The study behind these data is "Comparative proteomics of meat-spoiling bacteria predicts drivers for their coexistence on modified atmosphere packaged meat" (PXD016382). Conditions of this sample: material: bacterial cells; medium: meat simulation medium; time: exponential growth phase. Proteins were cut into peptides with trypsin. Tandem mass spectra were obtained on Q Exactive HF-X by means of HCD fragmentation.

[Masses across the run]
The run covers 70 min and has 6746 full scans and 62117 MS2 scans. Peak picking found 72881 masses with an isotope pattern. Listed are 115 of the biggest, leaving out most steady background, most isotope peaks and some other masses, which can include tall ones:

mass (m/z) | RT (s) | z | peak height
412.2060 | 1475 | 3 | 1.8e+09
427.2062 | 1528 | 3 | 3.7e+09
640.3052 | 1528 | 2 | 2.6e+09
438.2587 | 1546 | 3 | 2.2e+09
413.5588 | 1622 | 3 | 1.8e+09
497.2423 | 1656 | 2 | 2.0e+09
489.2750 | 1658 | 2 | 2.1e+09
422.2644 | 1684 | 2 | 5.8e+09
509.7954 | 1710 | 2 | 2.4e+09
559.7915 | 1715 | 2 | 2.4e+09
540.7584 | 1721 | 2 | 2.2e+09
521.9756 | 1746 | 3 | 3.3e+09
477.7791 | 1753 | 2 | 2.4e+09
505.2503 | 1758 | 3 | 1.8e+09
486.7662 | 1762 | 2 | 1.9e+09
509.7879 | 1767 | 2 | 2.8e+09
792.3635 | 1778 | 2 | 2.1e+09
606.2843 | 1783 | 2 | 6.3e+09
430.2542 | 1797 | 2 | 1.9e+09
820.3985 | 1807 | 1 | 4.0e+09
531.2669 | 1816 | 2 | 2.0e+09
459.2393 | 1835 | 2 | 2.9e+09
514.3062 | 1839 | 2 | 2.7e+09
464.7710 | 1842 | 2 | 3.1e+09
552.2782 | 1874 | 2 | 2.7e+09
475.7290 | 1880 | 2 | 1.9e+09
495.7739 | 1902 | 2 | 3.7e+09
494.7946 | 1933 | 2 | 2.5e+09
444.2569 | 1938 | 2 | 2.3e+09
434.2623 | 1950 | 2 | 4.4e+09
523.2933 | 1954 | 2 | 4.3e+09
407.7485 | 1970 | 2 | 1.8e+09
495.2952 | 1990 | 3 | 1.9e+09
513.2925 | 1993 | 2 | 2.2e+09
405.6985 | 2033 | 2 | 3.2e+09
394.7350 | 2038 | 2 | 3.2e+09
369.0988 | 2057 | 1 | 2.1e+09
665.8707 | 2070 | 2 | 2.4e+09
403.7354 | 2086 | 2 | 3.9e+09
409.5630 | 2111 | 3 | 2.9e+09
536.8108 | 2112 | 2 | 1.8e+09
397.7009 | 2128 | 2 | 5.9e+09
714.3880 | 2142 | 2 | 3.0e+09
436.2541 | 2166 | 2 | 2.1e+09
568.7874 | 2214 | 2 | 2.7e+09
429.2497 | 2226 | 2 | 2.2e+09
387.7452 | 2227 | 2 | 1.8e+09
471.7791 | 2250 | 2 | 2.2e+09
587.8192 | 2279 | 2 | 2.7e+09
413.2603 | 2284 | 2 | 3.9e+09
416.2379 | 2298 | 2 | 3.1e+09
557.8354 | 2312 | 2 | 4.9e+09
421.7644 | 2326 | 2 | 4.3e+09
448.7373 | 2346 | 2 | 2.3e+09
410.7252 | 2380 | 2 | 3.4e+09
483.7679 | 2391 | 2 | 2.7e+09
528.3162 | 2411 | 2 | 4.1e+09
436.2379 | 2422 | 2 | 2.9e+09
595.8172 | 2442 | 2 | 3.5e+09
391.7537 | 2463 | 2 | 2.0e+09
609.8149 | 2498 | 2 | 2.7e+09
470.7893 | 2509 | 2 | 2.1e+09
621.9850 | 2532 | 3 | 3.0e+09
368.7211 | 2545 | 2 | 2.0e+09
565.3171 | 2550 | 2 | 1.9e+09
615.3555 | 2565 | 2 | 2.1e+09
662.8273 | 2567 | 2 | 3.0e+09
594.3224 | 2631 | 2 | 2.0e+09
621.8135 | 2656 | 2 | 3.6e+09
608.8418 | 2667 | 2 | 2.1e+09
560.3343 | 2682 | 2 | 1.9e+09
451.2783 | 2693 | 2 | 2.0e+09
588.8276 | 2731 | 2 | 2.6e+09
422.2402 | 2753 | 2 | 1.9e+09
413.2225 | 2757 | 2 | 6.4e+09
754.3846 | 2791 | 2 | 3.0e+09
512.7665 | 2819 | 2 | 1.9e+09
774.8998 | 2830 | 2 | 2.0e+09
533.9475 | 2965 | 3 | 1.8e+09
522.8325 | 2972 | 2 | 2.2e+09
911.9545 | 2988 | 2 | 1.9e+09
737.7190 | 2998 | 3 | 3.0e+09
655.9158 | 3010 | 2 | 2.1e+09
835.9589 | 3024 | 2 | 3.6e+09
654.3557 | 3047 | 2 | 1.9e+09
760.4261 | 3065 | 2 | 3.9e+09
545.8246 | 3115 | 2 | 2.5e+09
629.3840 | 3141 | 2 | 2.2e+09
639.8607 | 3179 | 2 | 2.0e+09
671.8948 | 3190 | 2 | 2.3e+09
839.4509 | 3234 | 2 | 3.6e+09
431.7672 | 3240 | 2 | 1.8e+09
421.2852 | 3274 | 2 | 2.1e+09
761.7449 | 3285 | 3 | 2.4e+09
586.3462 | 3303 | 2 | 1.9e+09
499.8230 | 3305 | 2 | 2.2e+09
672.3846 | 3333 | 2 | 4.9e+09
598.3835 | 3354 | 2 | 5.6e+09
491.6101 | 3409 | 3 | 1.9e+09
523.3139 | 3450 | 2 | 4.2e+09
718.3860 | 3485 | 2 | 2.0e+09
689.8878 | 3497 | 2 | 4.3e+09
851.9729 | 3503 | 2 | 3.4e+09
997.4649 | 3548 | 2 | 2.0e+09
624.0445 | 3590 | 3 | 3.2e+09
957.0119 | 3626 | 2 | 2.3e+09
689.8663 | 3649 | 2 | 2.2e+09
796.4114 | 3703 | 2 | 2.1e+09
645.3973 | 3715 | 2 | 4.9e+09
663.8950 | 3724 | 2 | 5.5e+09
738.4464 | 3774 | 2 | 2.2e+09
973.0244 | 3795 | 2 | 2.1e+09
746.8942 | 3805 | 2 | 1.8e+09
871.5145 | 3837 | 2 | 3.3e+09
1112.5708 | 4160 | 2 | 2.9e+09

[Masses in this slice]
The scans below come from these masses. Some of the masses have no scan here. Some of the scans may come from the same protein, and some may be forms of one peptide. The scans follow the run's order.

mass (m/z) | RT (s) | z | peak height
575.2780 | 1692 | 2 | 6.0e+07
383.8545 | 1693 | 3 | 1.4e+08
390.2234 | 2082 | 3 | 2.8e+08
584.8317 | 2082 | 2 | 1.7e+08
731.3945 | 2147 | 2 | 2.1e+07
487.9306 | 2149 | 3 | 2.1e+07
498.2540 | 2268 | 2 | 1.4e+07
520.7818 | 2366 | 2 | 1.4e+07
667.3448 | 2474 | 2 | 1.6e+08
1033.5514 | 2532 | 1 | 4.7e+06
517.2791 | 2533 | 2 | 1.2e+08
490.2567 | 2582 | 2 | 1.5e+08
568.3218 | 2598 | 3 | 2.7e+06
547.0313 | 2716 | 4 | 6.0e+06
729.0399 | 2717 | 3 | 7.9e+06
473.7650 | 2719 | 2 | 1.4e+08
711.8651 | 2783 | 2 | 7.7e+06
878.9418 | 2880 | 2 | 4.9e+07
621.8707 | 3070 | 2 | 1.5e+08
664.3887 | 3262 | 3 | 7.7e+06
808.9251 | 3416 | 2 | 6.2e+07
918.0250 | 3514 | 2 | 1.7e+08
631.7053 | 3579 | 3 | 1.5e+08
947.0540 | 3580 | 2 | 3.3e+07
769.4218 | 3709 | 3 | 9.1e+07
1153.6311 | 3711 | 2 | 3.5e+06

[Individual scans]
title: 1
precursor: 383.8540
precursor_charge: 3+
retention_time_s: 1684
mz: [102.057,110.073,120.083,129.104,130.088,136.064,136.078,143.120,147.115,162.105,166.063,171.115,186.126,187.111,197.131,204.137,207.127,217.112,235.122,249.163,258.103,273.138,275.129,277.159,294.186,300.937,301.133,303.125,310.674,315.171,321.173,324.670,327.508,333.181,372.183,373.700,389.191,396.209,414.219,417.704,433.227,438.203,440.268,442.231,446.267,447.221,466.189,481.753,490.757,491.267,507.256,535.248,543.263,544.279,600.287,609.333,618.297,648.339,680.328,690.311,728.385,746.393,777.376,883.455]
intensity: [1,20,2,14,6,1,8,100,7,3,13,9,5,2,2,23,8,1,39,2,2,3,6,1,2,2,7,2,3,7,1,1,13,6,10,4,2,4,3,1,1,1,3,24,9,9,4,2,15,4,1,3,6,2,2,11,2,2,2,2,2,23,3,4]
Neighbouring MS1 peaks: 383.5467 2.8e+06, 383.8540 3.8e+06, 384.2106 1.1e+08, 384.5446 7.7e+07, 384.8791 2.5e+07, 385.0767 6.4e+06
Annotation:
y1: 147.12
y2: 294.19
y4: 544.28
y5^2: 321.17
y1-NH3: 130.09
y2-NH3: 277.16
y7-NH3^2: 438.20
a1: 102.06
immonium H: 110.07
immonium F: 120.08
immonium Y: 136.08
Proposed peptide: EQHNPSYFK, 0.90
Protein: Ribonucleoside-diphosphate reductase (nrdE, A0AAW8RBX0)

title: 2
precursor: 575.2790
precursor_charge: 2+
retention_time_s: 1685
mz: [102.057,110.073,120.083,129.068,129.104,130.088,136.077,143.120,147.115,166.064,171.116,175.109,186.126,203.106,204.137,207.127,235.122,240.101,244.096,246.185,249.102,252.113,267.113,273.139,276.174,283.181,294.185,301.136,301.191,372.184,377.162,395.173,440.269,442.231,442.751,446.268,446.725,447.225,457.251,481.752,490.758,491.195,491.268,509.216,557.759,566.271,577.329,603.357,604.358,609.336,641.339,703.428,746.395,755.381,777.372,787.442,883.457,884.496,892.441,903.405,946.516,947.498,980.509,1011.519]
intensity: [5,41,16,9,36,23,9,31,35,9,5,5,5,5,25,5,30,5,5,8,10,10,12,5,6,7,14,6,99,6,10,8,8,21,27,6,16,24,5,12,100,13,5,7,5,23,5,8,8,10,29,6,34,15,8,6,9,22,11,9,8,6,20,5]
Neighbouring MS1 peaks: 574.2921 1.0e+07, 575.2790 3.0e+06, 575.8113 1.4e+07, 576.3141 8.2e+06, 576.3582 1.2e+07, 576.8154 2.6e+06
Annotation:
y1: 147.12
y2: 294.19
y3: 457.25
y5: 641.34
y6: 755.38
y7: 892.44
y7^2: 446.73
b3: 395.17
b4: 509.22
y1-H2O: 129.10
y1-NH3: 130.09
y2-H2O: 276.17
b2-H2O: 240.10
b3-H2O: 377.16
a1: 102.06
prec-H2O^2: 566.27
immonium H: 110.07
immonium F: 120.08
immonium Y: 136.08
Proposed peptide: EQHNPSYFK, 0.99
Protein: Ribonucleoside-diphosphate reductase (nrdE, A0AAW8RBX0)
Probably co-isolated: GIPHHYLEGK, charge 2, m/z 575.81; its peaks: b2 171.12, y2 204.14, y4 446.27, y5 609.34, y6 746.40, y7 883.46, y8 980.51

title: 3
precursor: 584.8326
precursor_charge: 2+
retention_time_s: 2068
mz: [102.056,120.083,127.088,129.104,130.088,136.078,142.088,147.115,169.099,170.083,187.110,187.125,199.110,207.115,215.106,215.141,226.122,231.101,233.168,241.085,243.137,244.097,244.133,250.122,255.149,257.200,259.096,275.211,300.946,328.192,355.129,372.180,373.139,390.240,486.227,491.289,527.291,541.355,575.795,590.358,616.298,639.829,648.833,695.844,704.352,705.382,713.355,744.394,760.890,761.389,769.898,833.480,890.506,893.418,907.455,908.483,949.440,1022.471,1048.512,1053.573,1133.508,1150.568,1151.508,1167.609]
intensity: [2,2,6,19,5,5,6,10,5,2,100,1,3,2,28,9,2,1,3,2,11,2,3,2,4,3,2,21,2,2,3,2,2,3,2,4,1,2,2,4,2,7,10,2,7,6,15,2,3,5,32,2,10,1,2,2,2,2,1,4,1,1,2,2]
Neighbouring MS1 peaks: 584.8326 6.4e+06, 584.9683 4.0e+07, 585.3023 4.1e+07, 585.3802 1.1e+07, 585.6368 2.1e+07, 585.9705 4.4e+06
Annotation:
y1: 147.12
y2: 275.21
y3: 390.24
y7: 908.48
y1-NH3: 130.09
b6-H2O: 761.39
a2: 233.17
immonium F: 120.08
immonium Y: 136.08
Proposed peptide: LFQQVYDKK, 0.90
Protein: Ribonucleoside-diphosphate reductase (nrdE, A0AAW8RBX0)

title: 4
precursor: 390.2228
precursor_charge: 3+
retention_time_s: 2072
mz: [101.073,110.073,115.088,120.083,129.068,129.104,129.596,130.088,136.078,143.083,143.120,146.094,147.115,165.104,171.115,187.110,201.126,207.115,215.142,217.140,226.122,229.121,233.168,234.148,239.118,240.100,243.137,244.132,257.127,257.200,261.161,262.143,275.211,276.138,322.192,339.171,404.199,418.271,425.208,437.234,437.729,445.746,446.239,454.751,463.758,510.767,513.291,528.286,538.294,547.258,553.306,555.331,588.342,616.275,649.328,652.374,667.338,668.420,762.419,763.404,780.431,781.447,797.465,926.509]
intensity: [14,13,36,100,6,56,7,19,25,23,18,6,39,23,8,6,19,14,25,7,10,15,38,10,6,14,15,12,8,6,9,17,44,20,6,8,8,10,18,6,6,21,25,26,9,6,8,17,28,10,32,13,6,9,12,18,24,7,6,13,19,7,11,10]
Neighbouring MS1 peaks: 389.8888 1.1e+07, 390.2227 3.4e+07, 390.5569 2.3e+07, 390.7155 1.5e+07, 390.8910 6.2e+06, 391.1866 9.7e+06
Annotation:
y1: 147.12
y2: 275.21
y4: 553.31
y5: 652.37
y6: 780.43
y7^2: 454.75
y8^2: 528.29
b2: 261.16
y1-H2O: 129.10
y1-NH3: 130.09
y2-H2O: 257.20
y2-NH3^2: 129.60
y3-NH3^2: 187.11
y6-H2O: 762.42
y6-NH3: 763.40
y7-H2O^2: 445.75
y7-NH3^2: 446.24
a2: 233.17
internal DK: 244.13
internal QQ: 257.13
internal FQ: 276.14
internal FQQ: 404.20
immonium Q: 101.07
immonium F: 120.08
immonium Y: 136.08
Proposed peptide: LFQQVYDKK, 0.99
Protein: Ribonucleoside-diphosphate reductase (nrdE, A0AAW8RBX0)

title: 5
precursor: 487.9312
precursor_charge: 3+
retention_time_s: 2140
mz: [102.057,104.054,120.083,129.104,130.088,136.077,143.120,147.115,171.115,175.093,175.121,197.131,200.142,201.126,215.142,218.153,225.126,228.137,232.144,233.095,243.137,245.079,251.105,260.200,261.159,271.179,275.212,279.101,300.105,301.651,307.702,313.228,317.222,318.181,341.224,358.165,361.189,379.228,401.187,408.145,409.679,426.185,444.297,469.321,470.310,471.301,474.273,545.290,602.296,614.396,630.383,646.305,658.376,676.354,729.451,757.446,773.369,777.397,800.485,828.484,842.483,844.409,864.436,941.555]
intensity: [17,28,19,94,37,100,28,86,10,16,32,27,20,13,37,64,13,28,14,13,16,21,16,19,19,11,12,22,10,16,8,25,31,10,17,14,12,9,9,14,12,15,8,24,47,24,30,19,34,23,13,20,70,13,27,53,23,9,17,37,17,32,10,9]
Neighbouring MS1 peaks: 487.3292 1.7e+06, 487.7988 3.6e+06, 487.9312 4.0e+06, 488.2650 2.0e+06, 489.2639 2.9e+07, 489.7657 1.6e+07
Annotation:
y1: 147.12
y2: 275.21
y5: 614.40
y5^2: 307.70
y7: 842.48
y8: 941.56
b2: 279.10
b3: 408.15
y1-H2O: 129.10
y1-NH3: 130.09
b5-H2O: 602.30
a2: 251.11
internal DEL: 358.17
immonium E: 102.06
immonium Y: 136.08
Proposed peptide: YDELVNNPEIKK, 0.99
Protein: Ribonucleoside-diphosphate reductase (nrdE, A0AAW8RBX0)
Probably co-isolated: RFPGSIVAK, charge 2, m/z 487.80; its peaks: y2 218.15, y3 317.22, b5 545.29, b6 658.38, b7 757.45, b8 828.48

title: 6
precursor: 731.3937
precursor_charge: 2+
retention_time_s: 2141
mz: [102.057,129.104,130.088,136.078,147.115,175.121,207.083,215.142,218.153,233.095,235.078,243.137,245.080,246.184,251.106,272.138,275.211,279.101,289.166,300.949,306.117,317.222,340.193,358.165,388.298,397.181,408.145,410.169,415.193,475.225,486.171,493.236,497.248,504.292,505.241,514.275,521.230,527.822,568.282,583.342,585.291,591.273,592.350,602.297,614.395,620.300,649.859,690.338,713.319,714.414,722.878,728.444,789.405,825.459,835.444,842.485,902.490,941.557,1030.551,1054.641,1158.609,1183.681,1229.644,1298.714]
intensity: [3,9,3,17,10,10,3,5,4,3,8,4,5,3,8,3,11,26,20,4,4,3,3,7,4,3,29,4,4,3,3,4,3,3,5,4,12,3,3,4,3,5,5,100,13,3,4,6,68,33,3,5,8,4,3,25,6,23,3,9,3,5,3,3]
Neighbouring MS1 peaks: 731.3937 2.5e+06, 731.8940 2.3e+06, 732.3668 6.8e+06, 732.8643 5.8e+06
Same neutral mass as scan 5, at another charge and at about the same time. The peaks in common include that scan's b2, b3, y1, y2, y5, y7 and y8.
Annotation:
y1: 147.12
y2: 275.21
y3: 388.30
y5: 614.40
y6: 728.44
y7: 842.49
y8: 941.56
y9: 1054.64
y9^2: 527.82
y10: 1183.68
y10^2: 592.35
y11: 1298.71
y11^2: 649.86
b2: 279.10
b3: 408.15
b4: 521.23
b5: 620.30
y1-H2O: 129.10
y1-NH3: 130.09
y7-NH3: 825.46
y10-H2O^2: 583.34
a2: 251.11
a4: 493.24
prec-NH3^2: 722.88
internal PEI: 340.19
internal DEL: 358.17
immonium E: 102.06
immonium Y: 136.08
Proposed peptide: YDELVNNPEIKK, 0.99
Protein: Ribonucleoside-diphosphate reductase (nrdE, A0AAW8RBX0)

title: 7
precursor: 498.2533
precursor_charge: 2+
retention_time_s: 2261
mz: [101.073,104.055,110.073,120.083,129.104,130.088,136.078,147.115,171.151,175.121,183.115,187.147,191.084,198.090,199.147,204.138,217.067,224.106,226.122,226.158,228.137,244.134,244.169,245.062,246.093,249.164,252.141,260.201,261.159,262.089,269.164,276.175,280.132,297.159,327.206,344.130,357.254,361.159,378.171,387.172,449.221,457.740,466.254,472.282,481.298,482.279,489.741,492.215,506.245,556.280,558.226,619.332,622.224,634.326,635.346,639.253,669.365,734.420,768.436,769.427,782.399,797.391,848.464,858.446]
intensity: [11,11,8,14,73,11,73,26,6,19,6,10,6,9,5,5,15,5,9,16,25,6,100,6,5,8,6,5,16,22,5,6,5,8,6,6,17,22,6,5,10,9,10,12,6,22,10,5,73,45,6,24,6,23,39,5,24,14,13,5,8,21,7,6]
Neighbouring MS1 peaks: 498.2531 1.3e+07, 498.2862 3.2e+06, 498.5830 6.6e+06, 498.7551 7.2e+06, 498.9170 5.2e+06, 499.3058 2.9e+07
Annotation:
y1: 147.12
y2: 244.17
y3: 357.25
y4: 472.28
y5: 635.35
y6: 734.42
y7: 848.46
b2: 262.09
b3: 361.16
b5: 639.25
y1-H2O: 129.10
y1-NH3: 130.09
y2-H2O: 226.16
b2-CH4SO: 198.09
b2-NH3: 245.06
b3-CH4SO: 297.16
b3-NH3: 344.13
b5-NH3: 622.22
prec-CH4SO^2: 466.25
prec-NH3^2: 489.74
internal VYD: 378.17
internal NVYD: 492.22
immonium M: 104.06
immonium Y: 136.08
Proposed peptide: M(ox)NVYDIPK, 0.99
Protein: Ribonucleoside-diphosphate reductase (nrdE, A0AAW8RBX0)

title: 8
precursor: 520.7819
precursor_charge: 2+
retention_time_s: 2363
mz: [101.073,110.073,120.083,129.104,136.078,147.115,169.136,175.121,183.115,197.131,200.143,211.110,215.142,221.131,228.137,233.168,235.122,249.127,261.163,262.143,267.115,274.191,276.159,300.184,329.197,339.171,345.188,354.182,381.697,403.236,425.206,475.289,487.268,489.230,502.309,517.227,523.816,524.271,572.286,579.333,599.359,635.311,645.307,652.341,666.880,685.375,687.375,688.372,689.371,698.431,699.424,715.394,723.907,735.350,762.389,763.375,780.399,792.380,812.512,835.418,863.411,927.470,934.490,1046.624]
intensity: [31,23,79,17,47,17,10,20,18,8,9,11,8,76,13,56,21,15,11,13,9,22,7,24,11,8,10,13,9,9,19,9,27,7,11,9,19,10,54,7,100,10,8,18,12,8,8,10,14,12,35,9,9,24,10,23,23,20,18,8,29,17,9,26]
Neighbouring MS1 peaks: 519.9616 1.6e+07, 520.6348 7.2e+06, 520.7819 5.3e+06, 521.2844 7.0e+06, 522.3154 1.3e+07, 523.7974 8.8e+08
Relative to scan 4, the neutral mass is about 128.10 Da lighter. The peaks in common include scan 4's b2 and y1. Shifted by that mass: that scan's y4 to 425.21 (y3 here), y6 to 652.34 (y5 here).
Annotation:
y1: 147.12
y2: 262.14
y3: 425.21
y5: 652.34
y6: 780.40
y7: 927.47
b2: 261.16
y1-H2O: 129.10
y5-NH3: 635.31
y6-NH3: 763.38
y6-H2O^2: 381.70
b6-NH3: 762.39
a2: 233.17
immonium Q: 101.07
immonium F: 120.08
immonium Y: 136.08
Proposed peptide: LFQQVYDK, 0.99
Protein: Ribonucleoside-diphosphate reductase (nrdE, A0AAW8RBX0)
Probably co-isolated: LNGTQPHIVIGTPGR, charge 3, m/z 520.63; its peaks: y1 175.12, b2 228.14, y3 329.20, y5 487.27, y7 699.42, y8 812.51, y10 1046.62

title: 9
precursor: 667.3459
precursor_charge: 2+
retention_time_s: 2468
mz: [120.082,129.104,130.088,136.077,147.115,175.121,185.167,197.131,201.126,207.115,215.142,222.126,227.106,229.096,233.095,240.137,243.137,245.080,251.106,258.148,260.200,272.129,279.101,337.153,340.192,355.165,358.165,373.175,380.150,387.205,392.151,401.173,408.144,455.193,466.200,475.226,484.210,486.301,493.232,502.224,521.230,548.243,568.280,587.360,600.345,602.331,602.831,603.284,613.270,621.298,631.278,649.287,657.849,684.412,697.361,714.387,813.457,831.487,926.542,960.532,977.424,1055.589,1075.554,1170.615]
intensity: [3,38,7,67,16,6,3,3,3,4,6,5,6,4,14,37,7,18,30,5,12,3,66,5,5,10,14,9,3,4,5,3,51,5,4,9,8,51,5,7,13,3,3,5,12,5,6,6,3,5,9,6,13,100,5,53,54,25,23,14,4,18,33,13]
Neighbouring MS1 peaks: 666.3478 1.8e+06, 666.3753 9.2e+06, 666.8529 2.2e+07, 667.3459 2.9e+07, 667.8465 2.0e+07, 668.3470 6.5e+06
Against scan 5, the neutral mass is about 128.09 Da lighter. The peaks in common include that scan's b2, b3 and y1. Shifted by that mass: that scan's y5 to 486.30 (y4 here), y7 to 714.39 (y6 here), y8 to 813.46 (y7 here).
Annotation:
y1: 147.12
y2: 260.20
y4: 486.30
y5: 600.35
y6: 714.39
y7: 813.46
y8: 926.54
y9: 1055.59
y10: 1170.62
b2: 279.10
b3: 408.14
b4: 521.23
y1-H2O: 129.10
y1-NH3: 130.09
y6-NH3: 697.36
a2: 251.11
a3: 380.15
a4: 493.23
internal EL-CO: 215.14
internal PE: 227.11
internal NN: 229.10
internal EL: 243.14
internal DE: 245.08
internal PEI: 340.19
internal DEL: 358.17
internal NNPE: 455.19
immonium Y: 136.08
Proposed peptide: YDELVNNPEIK, 0.99
Protein: Ribonucleoside-diphosphate reductase (nrdE, A0AAW8RBX0)
Probably co-isolated: EKDEFPTPLTR, charge 2, m/z 666.85; its peaks: y1 175.12, b2 258.15, b3 373.18, b4 502.22, y5 587.36, b5 649.29, y6 684.41, y7 831.49, y8 960.53, y9 1075.55

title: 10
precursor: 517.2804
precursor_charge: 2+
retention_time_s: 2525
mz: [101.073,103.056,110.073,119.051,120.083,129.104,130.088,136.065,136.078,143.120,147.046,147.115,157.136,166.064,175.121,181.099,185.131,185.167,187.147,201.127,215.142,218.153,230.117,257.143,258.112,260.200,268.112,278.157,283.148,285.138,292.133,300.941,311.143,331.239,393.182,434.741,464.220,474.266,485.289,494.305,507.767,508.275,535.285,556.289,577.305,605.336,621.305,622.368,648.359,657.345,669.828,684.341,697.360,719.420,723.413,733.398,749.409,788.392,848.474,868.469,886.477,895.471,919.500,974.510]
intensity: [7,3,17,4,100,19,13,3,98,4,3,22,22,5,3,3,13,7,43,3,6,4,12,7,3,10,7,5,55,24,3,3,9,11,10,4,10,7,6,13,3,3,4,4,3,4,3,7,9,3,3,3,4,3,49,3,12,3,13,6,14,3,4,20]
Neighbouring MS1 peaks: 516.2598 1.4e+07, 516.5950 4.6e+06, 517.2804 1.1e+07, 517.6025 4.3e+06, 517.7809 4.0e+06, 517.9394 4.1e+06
Annotation:
y1: 147.12
y2: 260.20
y3: 331.24
y4: 494.31
y5: 622.37
y6: 723.41
y7: 886.48
b2: 311.14
y1-H2O: 129.10
y1-NH3: 130.09
y5-NH3: 605.34
y7-H2O: 868.47
y7-H2O^2: 434.74
a2: 283.15
prec-H2O^2: 508.28
internal AL-CO: 157.14
internal AL: 185.13
internal TQ: 230.12
internal QY: 292.13
internal YTQ: 393.18
internal TQYA: 464.22
immonium Q: 101.07
immonium F: 120.08
immonium Y: 136.08
Proposed peptide: FYTQYALK, 0.99
Protein: Ribonucleoside-diphosphate reductase (nrdE, A0AAW8RBX0)

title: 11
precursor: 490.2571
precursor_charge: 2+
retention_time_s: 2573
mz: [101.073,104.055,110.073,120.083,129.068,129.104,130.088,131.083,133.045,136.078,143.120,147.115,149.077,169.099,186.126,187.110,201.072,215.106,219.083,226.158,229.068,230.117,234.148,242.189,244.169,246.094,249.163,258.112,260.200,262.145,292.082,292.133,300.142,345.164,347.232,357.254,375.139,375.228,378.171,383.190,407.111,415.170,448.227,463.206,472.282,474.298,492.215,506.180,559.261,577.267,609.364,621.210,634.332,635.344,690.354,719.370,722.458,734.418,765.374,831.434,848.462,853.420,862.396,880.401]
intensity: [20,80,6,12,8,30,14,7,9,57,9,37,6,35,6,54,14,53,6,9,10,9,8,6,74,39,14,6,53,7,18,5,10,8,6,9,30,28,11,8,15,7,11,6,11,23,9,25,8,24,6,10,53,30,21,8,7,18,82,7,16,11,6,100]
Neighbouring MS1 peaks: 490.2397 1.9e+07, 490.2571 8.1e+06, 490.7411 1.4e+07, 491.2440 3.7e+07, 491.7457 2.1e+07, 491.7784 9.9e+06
Against scan 7, the neutral mass is about 15.99 Da lighter. Shared peaks include that scan's y1, y2, y3, y4, y5, y6 and y7. Shifted by that mass: that scan's b2 to 246.09, b3 to 345.16.
Annotation:
y1: 147.12
y2: 244.17
y3: 357.25
y4: 472.28
y5: 635.34
y6: 734.42
y7: 848.46
b2: 246.09
b3: 345.16
y1-H2O: 129.10
y1-NH3: 130.09
y2-H2O: 226.16
y7-NH3: 831.43
b2-NH3: 229.07
internal VYD: 378.17
internal NVYD: 492.22
immonium M: 104.06
immonium Y: 136.08
Proposed peptide: MNVYDIPK, 0.99
Protein: Ribonucleoside-diphosphate reductase (nrdE, A0AAW8RBX0)
Probably co-isolated: VDMC(cam)VDLK, charge 2, m/z 490.24; its peaks: b2 215.11, y2 260.20, y3 375.23, y4 474.30, b4 506.18, y5 634.33, y6 765.37, y7 880.40

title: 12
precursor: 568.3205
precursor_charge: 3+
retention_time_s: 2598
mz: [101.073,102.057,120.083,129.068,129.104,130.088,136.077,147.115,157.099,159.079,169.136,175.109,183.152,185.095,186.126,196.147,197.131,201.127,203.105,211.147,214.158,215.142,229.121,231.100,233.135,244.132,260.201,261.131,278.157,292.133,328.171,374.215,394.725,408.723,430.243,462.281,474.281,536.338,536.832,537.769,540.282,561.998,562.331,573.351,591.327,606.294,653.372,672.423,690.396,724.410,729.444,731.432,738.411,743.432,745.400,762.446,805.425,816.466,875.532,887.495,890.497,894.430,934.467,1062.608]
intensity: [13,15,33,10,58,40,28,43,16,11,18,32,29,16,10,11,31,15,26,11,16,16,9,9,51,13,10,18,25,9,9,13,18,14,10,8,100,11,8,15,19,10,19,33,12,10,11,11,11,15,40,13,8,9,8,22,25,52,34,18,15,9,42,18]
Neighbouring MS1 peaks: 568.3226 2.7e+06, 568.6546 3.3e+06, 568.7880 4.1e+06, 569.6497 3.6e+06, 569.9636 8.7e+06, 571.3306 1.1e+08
Annotation:
y1: 147.12
y2: 278.16
y4: 474.28
y5: 573.35
y6: 672.42
y7: 729.44
b2: 211.15
b7: 745.40
b8^2: 408.72
y1-H2O: 129.10
y1-NH3: 130.09
y2-NH3: 261.13
a2: 183.15
internal SGV: 244.13
internal PVM: 328.17
internal IKGY: 462.28
immonium E: 102.06
immonium Y: 136.08
Proposed peptide: PIKGYEGAASGVVPVMK, 0.99
Protein: Ribonucleoside-diphosphate reductase (nrdE, A0AAW8RBX0)

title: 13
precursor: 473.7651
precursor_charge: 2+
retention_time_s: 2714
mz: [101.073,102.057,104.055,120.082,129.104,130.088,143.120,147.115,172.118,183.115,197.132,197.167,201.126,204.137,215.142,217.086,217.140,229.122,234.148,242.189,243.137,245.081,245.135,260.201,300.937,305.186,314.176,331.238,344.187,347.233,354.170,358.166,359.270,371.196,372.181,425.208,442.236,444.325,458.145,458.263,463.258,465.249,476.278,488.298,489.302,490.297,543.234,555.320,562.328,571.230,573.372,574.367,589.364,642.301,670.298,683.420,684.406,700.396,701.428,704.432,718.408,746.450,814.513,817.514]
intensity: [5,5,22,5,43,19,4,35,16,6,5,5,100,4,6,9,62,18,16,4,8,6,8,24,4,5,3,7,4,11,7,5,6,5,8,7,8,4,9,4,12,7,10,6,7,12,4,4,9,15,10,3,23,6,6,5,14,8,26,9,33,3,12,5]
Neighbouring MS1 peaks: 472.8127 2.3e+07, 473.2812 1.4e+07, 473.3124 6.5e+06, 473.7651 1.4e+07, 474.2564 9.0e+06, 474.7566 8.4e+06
Annotation:
y1: 147.12
y2: 234.15
y3: 347.23
y4: 476.28
y5: 589.36
y6: 718.41
b2: 229.12
b3: 358.17
y1-H2O: 129.10
y1-NH3: 130.09
y4-H2O: 458.26
y6-H2O: 700.40
a2: 201.13
prec-NH3^2: 465.25
internal EIE-H2O: 354.17
internal EIE: 372.18
immonium E: 102.06
Proposed peptide: DLEIEISK, 0.99
Protein: Ribonucleoside-diphosphate reductase (nrdE, A0AAW8RBX0)

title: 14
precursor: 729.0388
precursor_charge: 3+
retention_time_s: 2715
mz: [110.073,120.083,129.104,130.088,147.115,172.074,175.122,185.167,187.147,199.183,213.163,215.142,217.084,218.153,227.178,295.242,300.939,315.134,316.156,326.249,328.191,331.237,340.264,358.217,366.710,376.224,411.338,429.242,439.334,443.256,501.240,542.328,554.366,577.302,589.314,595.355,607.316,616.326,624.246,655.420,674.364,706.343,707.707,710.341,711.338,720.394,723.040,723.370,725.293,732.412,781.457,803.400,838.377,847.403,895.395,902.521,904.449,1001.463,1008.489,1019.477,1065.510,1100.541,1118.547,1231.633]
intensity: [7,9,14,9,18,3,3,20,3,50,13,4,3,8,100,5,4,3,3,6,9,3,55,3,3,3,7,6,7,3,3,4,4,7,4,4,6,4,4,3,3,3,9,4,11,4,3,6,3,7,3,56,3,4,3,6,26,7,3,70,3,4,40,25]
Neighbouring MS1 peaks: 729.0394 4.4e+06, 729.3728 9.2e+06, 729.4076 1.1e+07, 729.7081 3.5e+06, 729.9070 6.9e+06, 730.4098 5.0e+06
Annotation:
y1: 147.12
y2: 218.15
y3: 331.24
y5: 595.36
y6: 732.41
y6^2: 366.71
y8: 902.52
y11^2: 589.31
y13^2: 674.36
b2: 172.07
b6: 624.25
b7: 725.29
b8: 838.38
b9: 895.40
b10: 1008.49
b11: 1065.51
y1-H2O: 129.10
y1-NH3: 130.09
b12-H2O: 1118.55
prec-CH4SO^3: 707.71
prec-H2O^3: 723.04
immonium H: 110.07
prec-H2O^3 13C: 723.37
Proposed peptide: GNDEAHTIGLGAM(ox)GLHTYLAK, 0.90
Protein: Ribonucleoside-diphosphate reductase (nrdE, A0AAW8RBX0)

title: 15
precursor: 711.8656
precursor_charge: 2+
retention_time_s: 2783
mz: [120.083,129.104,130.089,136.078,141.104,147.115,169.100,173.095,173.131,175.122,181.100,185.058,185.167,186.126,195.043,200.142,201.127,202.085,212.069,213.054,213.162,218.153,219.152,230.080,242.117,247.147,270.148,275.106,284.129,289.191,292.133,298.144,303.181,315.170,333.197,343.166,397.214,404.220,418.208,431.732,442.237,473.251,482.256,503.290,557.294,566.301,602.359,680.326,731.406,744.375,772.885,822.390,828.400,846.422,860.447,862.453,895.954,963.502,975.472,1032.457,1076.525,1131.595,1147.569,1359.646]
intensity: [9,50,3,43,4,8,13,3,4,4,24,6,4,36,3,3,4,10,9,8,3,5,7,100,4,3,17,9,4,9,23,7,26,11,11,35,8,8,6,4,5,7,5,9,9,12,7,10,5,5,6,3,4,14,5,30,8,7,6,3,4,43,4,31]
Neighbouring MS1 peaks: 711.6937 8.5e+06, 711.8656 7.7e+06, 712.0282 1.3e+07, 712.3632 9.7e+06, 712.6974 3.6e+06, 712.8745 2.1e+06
Annotation:
y1: 175.12
y3: 303.18
y4: 418.21
y8: 862.45
y8^2: 431.73
y9: 963.50
y9^2: 482.26
y11: 1131.60
y11^2: 566.30
b2: 292.13
y9-H2O^2: 473.25
y11-H2O^2: 557.29
b2-NH3: 275.11
internal PAT: 270.15
immonium F: 120.08
immonium Y: 136.08
Proposed peptide: YQPATPSFLN(deam)AGR, 0.99
Protein: Ribonucleoside-diphosphate reductase (nrdE, A0AAW8RBX0)

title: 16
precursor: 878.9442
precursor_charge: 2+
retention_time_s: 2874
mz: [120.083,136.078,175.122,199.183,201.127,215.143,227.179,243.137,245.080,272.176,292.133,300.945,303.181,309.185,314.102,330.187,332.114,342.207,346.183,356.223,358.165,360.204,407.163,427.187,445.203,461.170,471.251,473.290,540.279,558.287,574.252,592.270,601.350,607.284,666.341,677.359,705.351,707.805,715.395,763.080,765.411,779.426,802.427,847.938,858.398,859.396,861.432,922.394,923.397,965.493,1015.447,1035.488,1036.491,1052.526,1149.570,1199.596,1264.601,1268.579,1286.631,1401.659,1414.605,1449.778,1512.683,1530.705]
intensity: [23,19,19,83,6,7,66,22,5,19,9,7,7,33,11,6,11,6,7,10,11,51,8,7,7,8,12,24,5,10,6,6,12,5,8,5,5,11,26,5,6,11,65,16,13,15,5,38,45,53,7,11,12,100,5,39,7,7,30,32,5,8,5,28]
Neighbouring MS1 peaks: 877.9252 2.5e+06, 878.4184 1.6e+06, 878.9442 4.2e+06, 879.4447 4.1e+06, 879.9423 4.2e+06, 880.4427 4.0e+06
Annotation:
y1: 175.12
y2: 303.18
y3: 360.20
y4: 473.29
y5: 601.35
y6: 715.40
y7: 802.43
y8: 965.49
y9: 1052.53
y10: 1199.60
y11: 1286.63
y12: 1401.66
y13: 1530.71
b2: 227.18
b3: 356.22
b4: 471.25
b5: 558.29
b6: 705.35
y13-H2O: 1512.68
b5-H2O: 540.28
a2: 199.18
a6: 677.36
internal LE-CO: 215.14
internal LE: 243.14
internal ED: 245.08
internal EDS-H2O: 314.10
internal EDS: 332.11
internal LED: 358.17
immonium F: 120.08
immonium Y: 136.08
Proposed peptide: LLEDSFSYSNQLGQR, 0.99
Protein: Ribonucleoside-diphosphate reductase (nrdE, A0AAW8RBX0)

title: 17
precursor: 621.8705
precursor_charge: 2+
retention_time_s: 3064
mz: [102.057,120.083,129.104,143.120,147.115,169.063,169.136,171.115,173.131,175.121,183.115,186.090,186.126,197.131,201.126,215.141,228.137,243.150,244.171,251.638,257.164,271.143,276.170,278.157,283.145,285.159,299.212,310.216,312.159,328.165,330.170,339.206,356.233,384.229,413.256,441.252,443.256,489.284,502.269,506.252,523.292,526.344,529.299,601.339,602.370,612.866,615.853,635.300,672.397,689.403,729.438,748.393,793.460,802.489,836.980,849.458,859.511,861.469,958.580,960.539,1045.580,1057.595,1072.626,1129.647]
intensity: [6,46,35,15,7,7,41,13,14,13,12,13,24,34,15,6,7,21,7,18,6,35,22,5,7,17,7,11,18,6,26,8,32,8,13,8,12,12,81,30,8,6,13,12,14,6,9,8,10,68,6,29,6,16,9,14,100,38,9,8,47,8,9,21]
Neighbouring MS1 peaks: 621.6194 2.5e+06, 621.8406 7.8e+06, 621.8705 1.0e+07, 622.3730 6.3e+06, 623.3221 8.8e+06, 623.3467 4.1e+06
Annotation:
y1: 175.12
y4: 489.28
y5: 602.37
y6: 689.40
y7: 802.49
y8: 859.51
y9: 958.58
y11: 1072.63
y12: 1129.65
b2: 171.12
b3: 228.14
b4: 285.16
b5: 384.23
b6: 441.25
a2: 143.12
a4: 257.16
a5: 356.23
a6: 413.26
prec-H2O^2: 612.87
internal GGGV: 271.14
Proposed peptide: IGGGVGISLSNLR, 0.99
Protein: Ribonucleoside-diphosphate reductase (nrdE, A0AAW8RBX0)
Probably co-isolated: ANPVILEPMMK, charge 2, m/z 621.84; its peaks: y1 147.12, b2 186.09, y2 278.16, b3 283.15, y4 506.25, y5 635.30, y7 861.47, y8 960.54, y9 1057.60

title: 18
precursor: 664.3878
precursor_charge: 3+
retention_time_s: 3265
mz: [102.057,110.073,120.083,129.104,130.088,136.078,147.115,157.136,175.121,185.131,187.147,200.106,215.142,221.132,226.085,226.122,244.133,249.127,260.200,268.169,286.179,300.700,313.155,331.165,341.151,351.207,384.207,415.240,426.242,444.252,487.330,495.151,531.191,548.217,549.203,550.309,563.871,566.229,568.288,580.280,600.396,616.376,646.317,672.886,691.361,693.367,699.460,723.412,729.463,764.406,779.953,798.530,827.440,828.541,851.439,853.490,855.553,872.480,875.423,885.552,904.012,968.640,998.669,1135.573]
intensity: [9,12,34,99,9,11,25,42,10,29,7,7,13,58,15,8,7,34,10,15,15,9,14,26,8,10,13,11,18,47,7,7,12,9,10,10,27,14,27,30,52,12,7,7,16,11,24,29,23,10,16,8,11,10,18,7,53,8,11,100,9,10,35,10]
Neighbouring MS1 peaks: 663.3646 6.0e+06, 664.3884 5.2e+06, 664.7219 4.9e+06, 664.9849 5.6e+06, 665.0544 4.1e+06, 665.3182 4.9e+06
Annotation:
y1: 175.12
y5: 600.40
y5^2: 300.70
y6: 699.46
y7: 798.53
y8: 855.55
y9: 968.64
y13^2: 672.89
y14^2: 723.41
y15^2: 779.95
y16^2: 853.49
y17^2: 904.01
b2: 185.13
b3: 286.18
b3-H2O: 268.17
b4-H2O: 415.24
a2: 157.14
immonium F: 120.08
Proposed peptide: ALTFITDSSSIGVVPSIKR, 0.99
Protein: Ribonucleoside-diphosphate reductase (nrdE, A0AAW8RBX0)

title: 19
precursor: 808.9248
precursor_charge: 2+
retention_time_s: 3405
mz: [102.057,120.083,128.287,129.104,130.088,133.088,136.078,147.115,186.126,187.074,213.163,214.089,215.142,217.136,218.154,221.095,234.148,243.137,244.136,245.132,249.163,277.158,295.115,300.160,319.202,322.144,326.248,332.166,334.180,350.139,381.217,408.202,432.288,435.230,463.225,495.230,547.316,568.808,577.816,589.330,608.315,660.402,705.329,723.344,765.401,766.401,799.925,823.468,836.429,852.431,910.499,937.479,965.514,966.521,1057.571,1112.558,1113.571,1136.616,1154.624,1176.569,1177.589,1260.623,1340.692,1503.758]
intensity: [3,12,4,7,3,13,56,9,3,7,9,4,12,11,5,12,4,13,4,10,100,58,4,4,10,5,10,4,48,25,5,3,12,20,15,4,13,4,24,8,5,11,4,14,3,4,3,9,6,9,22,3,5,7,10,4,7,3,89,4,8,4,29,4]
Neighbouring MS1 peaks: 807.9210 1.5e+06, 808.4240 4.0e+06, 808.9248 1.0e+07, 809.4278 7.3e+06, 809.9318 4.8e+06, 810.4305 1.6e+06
Annotation:
y1: 147.12
y2: 218.15
y3: 319.20
y4: 432.29
y5: 547.32
y6: 660.40
y7: 823.47
y8: 910.50
y9: 1057.57
y10: 1154.62
y10^2: 577.82
y12: 1340.69
y13: 1503.76
b2: 277.16
b3: 334.18
b4: 463.23
y1-H2O: 129.10
y1-NH3: 130.09
y10-H2O: 1136.62
y10-H2O^2: 568.81
a2: 249.16
a4: 435.23
prec-H2O^2: 799.93
internal GE: 187.07
internal IT: 215.14
internal PF-CO: 217.14
internal YG: 221.10
internal PF: 245.13
internal PFS: 332.17
internal YGE: 350.14
internal PFSY: 495.23
internal PFSYI: 608.32
internal PFSYID: 723.34
immonium E: 102.06
immonium F: 120.08
immonium Y: 136.08
Proposed peptide: IYGEPFSYIDITAK, 0.99
Protein: Ribonucleoside-diphosphate reductase (nrdE, A0AAW8RBX0)

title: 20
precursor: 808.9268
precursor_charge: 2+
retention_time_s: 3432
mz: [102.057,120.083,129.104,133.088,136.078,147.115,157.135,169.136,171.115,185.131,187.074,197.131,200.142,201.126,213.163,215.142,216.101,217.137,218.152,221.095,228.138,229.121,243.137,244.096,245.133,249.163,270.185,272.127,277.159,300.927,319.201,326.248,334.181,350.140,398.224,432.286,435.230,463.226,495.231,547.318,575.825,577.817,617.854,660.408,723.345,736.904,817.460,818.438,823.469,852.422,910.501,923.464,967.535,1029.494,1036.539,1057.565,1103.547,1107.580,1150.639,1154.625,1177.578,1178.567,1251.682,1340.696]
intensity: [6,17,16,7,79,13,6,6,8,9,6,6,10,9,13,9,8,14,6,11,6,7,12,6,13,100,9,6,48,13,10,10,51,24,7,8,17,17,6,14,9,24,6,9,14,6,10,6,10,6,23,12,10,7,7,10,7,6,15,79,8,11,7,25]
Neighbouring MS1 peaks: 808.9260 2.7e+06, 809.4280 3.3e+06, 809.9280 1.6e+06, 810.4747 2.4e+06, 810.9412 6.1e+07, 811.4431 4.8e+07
Same precursor as scan 19 and at about the same time. The peaks in common include scan 19's y5, y6, y7, y8, y9, y10, y10^2 and y12.
Annotation:
y1: 147.12
y2: 218.15
y3: 319.20
y4: 432.29
y5: 547.32
y6: 660.41
y7: 823.47
y8: 910.50
y9: 1057.57
y10: 1154.63
y10^2: 577.82
y12: 1340.70
b2: 277.16
b3: 334.18
b4: 463.23
y1-H2O: 129.10
y2-H2O: 200.14
y2-NH3: 201.13
a2: 249.16
a4: 435.23
internal GE: 187.07
internal IT-H2O: 197.13
internal IT: 215.14
internal PF-CO: 217.14
internal YG: 221.10
internal ID: 229.12
internal PF: 245.13
internal YGE: 350.14
internal PFSY: 495.23
internal PFSYID: 723.35
immonium E: 102.06
immonium F: 120.08
immonium Y: 136.08
Proposed peptide: IYGEPFSYIDITAK, 0.99
Protein: Ribonucleoside-diphosphate reductase (nrdE, A0AAW8RBX0)

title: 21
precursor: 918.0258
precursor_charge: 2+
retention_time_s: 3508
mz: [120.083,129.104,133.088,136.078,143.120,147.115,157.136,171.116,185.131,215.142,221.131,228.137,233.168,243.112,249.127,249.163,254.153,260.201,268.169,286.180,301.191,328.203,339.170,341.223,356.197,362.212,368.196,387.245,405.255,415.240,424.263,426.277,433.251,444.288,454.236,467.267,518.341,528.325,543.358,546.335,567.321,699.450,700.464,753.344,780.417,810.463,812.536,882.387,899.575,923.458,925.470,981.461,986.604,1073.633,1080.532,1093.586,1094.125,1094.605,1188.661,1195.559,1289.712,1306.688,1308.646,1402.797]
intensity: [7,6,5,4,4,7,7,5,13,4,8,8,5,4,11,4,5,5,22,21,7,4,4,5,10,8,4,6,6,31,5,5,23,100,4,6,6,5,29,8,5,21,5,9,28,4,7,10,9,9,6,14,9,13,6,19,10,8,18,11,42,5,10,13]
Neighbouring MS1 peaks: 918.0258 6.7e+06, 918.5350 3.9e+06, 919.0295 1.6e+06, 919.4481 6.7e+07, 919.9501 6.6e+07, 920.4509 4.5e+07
Compared with scan 18, this peptide measures about 156.10 Da lighter. Recurring here: that scan's b2 and b3. Shifted by that mass: scan 18's y5 to 444.29 (y4 here), y6 to 543.36 (y5 here), y8 to 699.45 (y7 here), y9 to 812.54 (y8 here).
Annotation:
y1: 147.12
y2: 260.20
y4: 444.29
y5: 543.36
y7: 699.45
y8: 812.54
y9: 899.58
y10: 986.60
y11: 1073.63
y12: 1188.66
y13: 1289.71
y14: 1402.80
b2: 185.13
b3: 286.18
b4: 433.25
b5: 546.34
y1-H2O: 129.10
y4-H2O: 426.28
b3-H2O: 268.17
b4-H2O: 415.24
b5-H2O: 528.33
a2: 157.14
a4: 405.26
a5: 518.34
internal IG-CO: 143.12
internal IG: 171.12
internal LT: 215.14
internal TF-CO: 221.13
internal TF: 249.13
internal LTF: 362.21
immonium F: 120.08
Proposed peptide: ALTFITDSSSIGVVPSIK, 0.99
Protein: Ribonucleoside-diphosphate reductase (nrdE, A0AAW8RBX0)

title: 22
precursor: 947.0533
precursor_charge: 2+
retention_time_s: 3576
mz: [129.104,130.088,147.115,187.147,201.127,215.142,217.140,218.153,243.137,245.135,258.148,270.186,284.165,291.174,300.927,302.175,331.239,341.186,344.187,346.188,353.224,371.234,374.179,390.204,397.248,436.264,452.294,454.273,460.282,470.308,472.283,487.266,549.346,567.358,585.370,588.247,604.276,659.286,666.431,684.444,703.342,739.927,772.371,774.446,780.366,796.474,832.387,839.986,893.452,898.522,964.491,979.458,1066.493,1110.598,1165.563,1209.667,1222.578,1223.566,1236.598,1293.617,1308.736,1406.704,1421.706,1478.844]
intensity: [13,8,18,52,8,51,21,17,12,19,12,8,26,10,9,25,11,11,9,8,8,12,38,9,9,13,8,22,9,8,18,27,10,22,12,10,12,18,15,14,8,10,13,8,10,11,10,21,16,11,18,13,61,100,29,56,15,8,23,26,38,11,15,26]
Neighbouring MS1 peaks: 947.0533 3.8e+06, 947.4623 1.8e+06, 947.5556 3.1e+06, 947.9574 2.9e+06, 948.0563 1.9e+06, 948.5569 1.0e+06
Annotation:
y1: 147.12
y2: 218.15
y3: 331.24
y4: 460.28
y7: 898.52
y9: 1110.60
y10: 1209.67
y11: 1308.74
y13: 1478.84
y13^2: 739.93
y14^2: 796.47
y15^2: 839.99
b2: 215.14
b3: 302.18
b5: 472.28
b6: 585.37
b7: 684.44
y1-H2O: 129.10
y1-NH3: 130.09
y2-NH3: 201.13
b3-H2O: 284.17
b4-H2O: 397.25
b5-H2O: 454.27
b6-H2O: 567.36
b7-H2O: 666.43
a2: 187.15
internal EL: 243.14
internal SLG: 258.15
internal GLV: 270.19
internal PDK: 341.19
internal LSLG: 371.23
internal PDKFYE: 780.37
Proposed peptide: TLSLGLVVPDKFYELAK, 0.99
Protein: Ribonucleoside-diphosphate reductase (nrdE, A0AAW8RBX0)
Probably co-isolated: TLEEGQAVSFEVEEGNR, charge 2, m/z 947.46; its peaks: b3 344.19, y3 346.19, y5 604.28, y6 703.34, y7 832.39, y8 979.46, y9 1066.49, y10 1165.56, y11 1236.60

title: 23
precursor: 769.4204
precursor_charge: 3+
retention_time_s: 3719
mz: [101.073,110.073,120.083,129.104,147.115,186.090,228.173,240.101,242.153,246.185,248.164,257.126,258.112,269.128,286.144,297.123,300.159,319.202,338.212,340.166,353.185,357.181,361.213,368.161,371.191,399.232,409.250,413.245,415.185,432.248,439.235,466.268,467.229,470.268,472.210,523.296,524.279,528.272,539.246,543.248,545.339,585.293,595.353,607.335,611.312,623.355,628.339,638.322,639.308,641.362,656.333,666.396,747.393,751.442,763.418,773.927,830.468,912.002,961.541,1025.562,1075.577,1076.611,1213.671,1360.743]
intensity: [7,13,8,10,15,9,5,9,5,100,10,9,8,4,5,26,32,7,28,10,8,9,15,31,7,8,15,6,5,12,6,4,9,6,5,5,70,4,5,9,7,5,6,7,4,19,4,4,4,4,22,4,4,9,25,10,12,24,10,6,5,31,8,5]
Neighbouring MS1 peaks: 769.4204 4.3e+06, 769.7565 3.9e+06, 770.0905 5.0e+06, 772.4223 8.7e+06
Annotation:
y1: 147.12
y2: 248.16
y3: 319.20
y6: 666.40
y10: 1076.61
y11: 1213.67
y11^2: 607.34
y12: 1360.74
y14^2: 773.93
y15^2: 830.47
y16^2: 912.00
y17^2: 961.54
y19^2: 1025.56
b2: 186.09
b3: 257.13
y1-H2O: 129.10
b3-NH3: 240.10
b4-NH3: 297.12
b5-NH3: 368.16
b6-NH3: 467.23
b11-H2O: 1075.58
a1: 101.07
prec-H2O^3: 763.42
immonium H: 110.07
immonium F: 120.08
Proposed peptide: QGAGAVYLSVFHPDVVSFLATK, 0.99
Protein: Ribonucleoside-diphosphate reductase (nrdE, A0AAW8RBX0)

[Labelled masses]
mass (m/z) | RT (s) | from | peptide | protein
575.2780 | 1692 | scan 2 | EQHNPSYFK | nrdE
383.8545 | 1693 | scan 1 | EQHNPSYFK | nrdE
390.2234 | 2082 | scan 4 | LFQQVYDKK | nrdE
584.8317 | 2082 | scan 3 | LFQQVYDKK | nrdE
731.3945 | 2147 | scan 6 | YDELVNNPEIKK | nrdE
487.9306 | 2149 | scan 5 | YDELVNNPEIKK | nrdE
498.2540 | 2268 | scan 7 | M(ox)NVYDIPK | nrdE
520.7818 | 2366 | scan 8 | LFQQVYDK | nrdE
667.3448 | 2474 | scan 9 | YDELVNNPEIK | nrdE
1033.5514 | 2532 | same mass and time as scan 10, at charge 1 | FYTQYALK | nrdE
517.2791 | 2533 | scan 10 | FYTQYALK | nrdE
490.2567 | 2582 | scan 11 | MNVYDIPK | nrdE
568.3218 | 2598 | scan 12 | PIKGYEGAASGVVPVMK | nrdE
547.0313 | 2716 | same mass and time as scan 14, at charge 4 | GNDEAHTIGLGAM(ox)GLHTYLAK | nrdE
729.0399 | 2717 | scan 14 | GNDEAHTIGLGAM(ox)GLHTYLAK | nrdE
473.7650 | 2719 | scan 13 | DLEIEISK | nrdE
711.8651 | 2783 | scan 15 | YQPATPSFLN(deam)AGR | nrdE
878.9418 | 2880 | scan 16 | LLEDSFSYSNQLGQR | nrdE
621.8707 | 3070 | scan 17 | IGGGVGISLSNLR | nrdE
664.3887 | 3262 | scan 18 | ALTFITDSSSIGVVPSIKR | nrdE
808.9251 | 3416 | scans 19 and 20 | IYGEPFSYIDITAK | nrdE
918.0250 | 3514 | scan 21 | ALTFITDSSSIGVVPSIK | nrdE
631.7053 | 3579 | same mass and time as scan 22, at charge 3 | TLSLGLVVPDKFYELAK | nrdE
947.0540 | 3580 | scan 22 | TLSLGLVVPDKFYELAK | nrdE
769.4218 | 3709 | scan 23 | QGAGAVYLSVFHPDVVSFLATK | nrdE
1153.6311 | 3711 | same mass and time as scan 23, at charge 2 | QGAGAVYLSVFHPDVVSFLATK | nrdE

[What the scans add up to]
- Scans 1, 2, 3, 4, 5, 6, 7, 8, 9, 10, 11, 12, 13, 14, 15, 16, 17, 18, 19, 20, 21, 22 and 23: 18 peptides of Ribonucleoside-diphosphate reductase (nrdE, A0AAW8RBX0). These scans cover residues 1-17, 86-94, 106-113, 155-167, 201-213, 218-271, 283-299, 315-340, 347-354 and 439-478 of its 723 residues.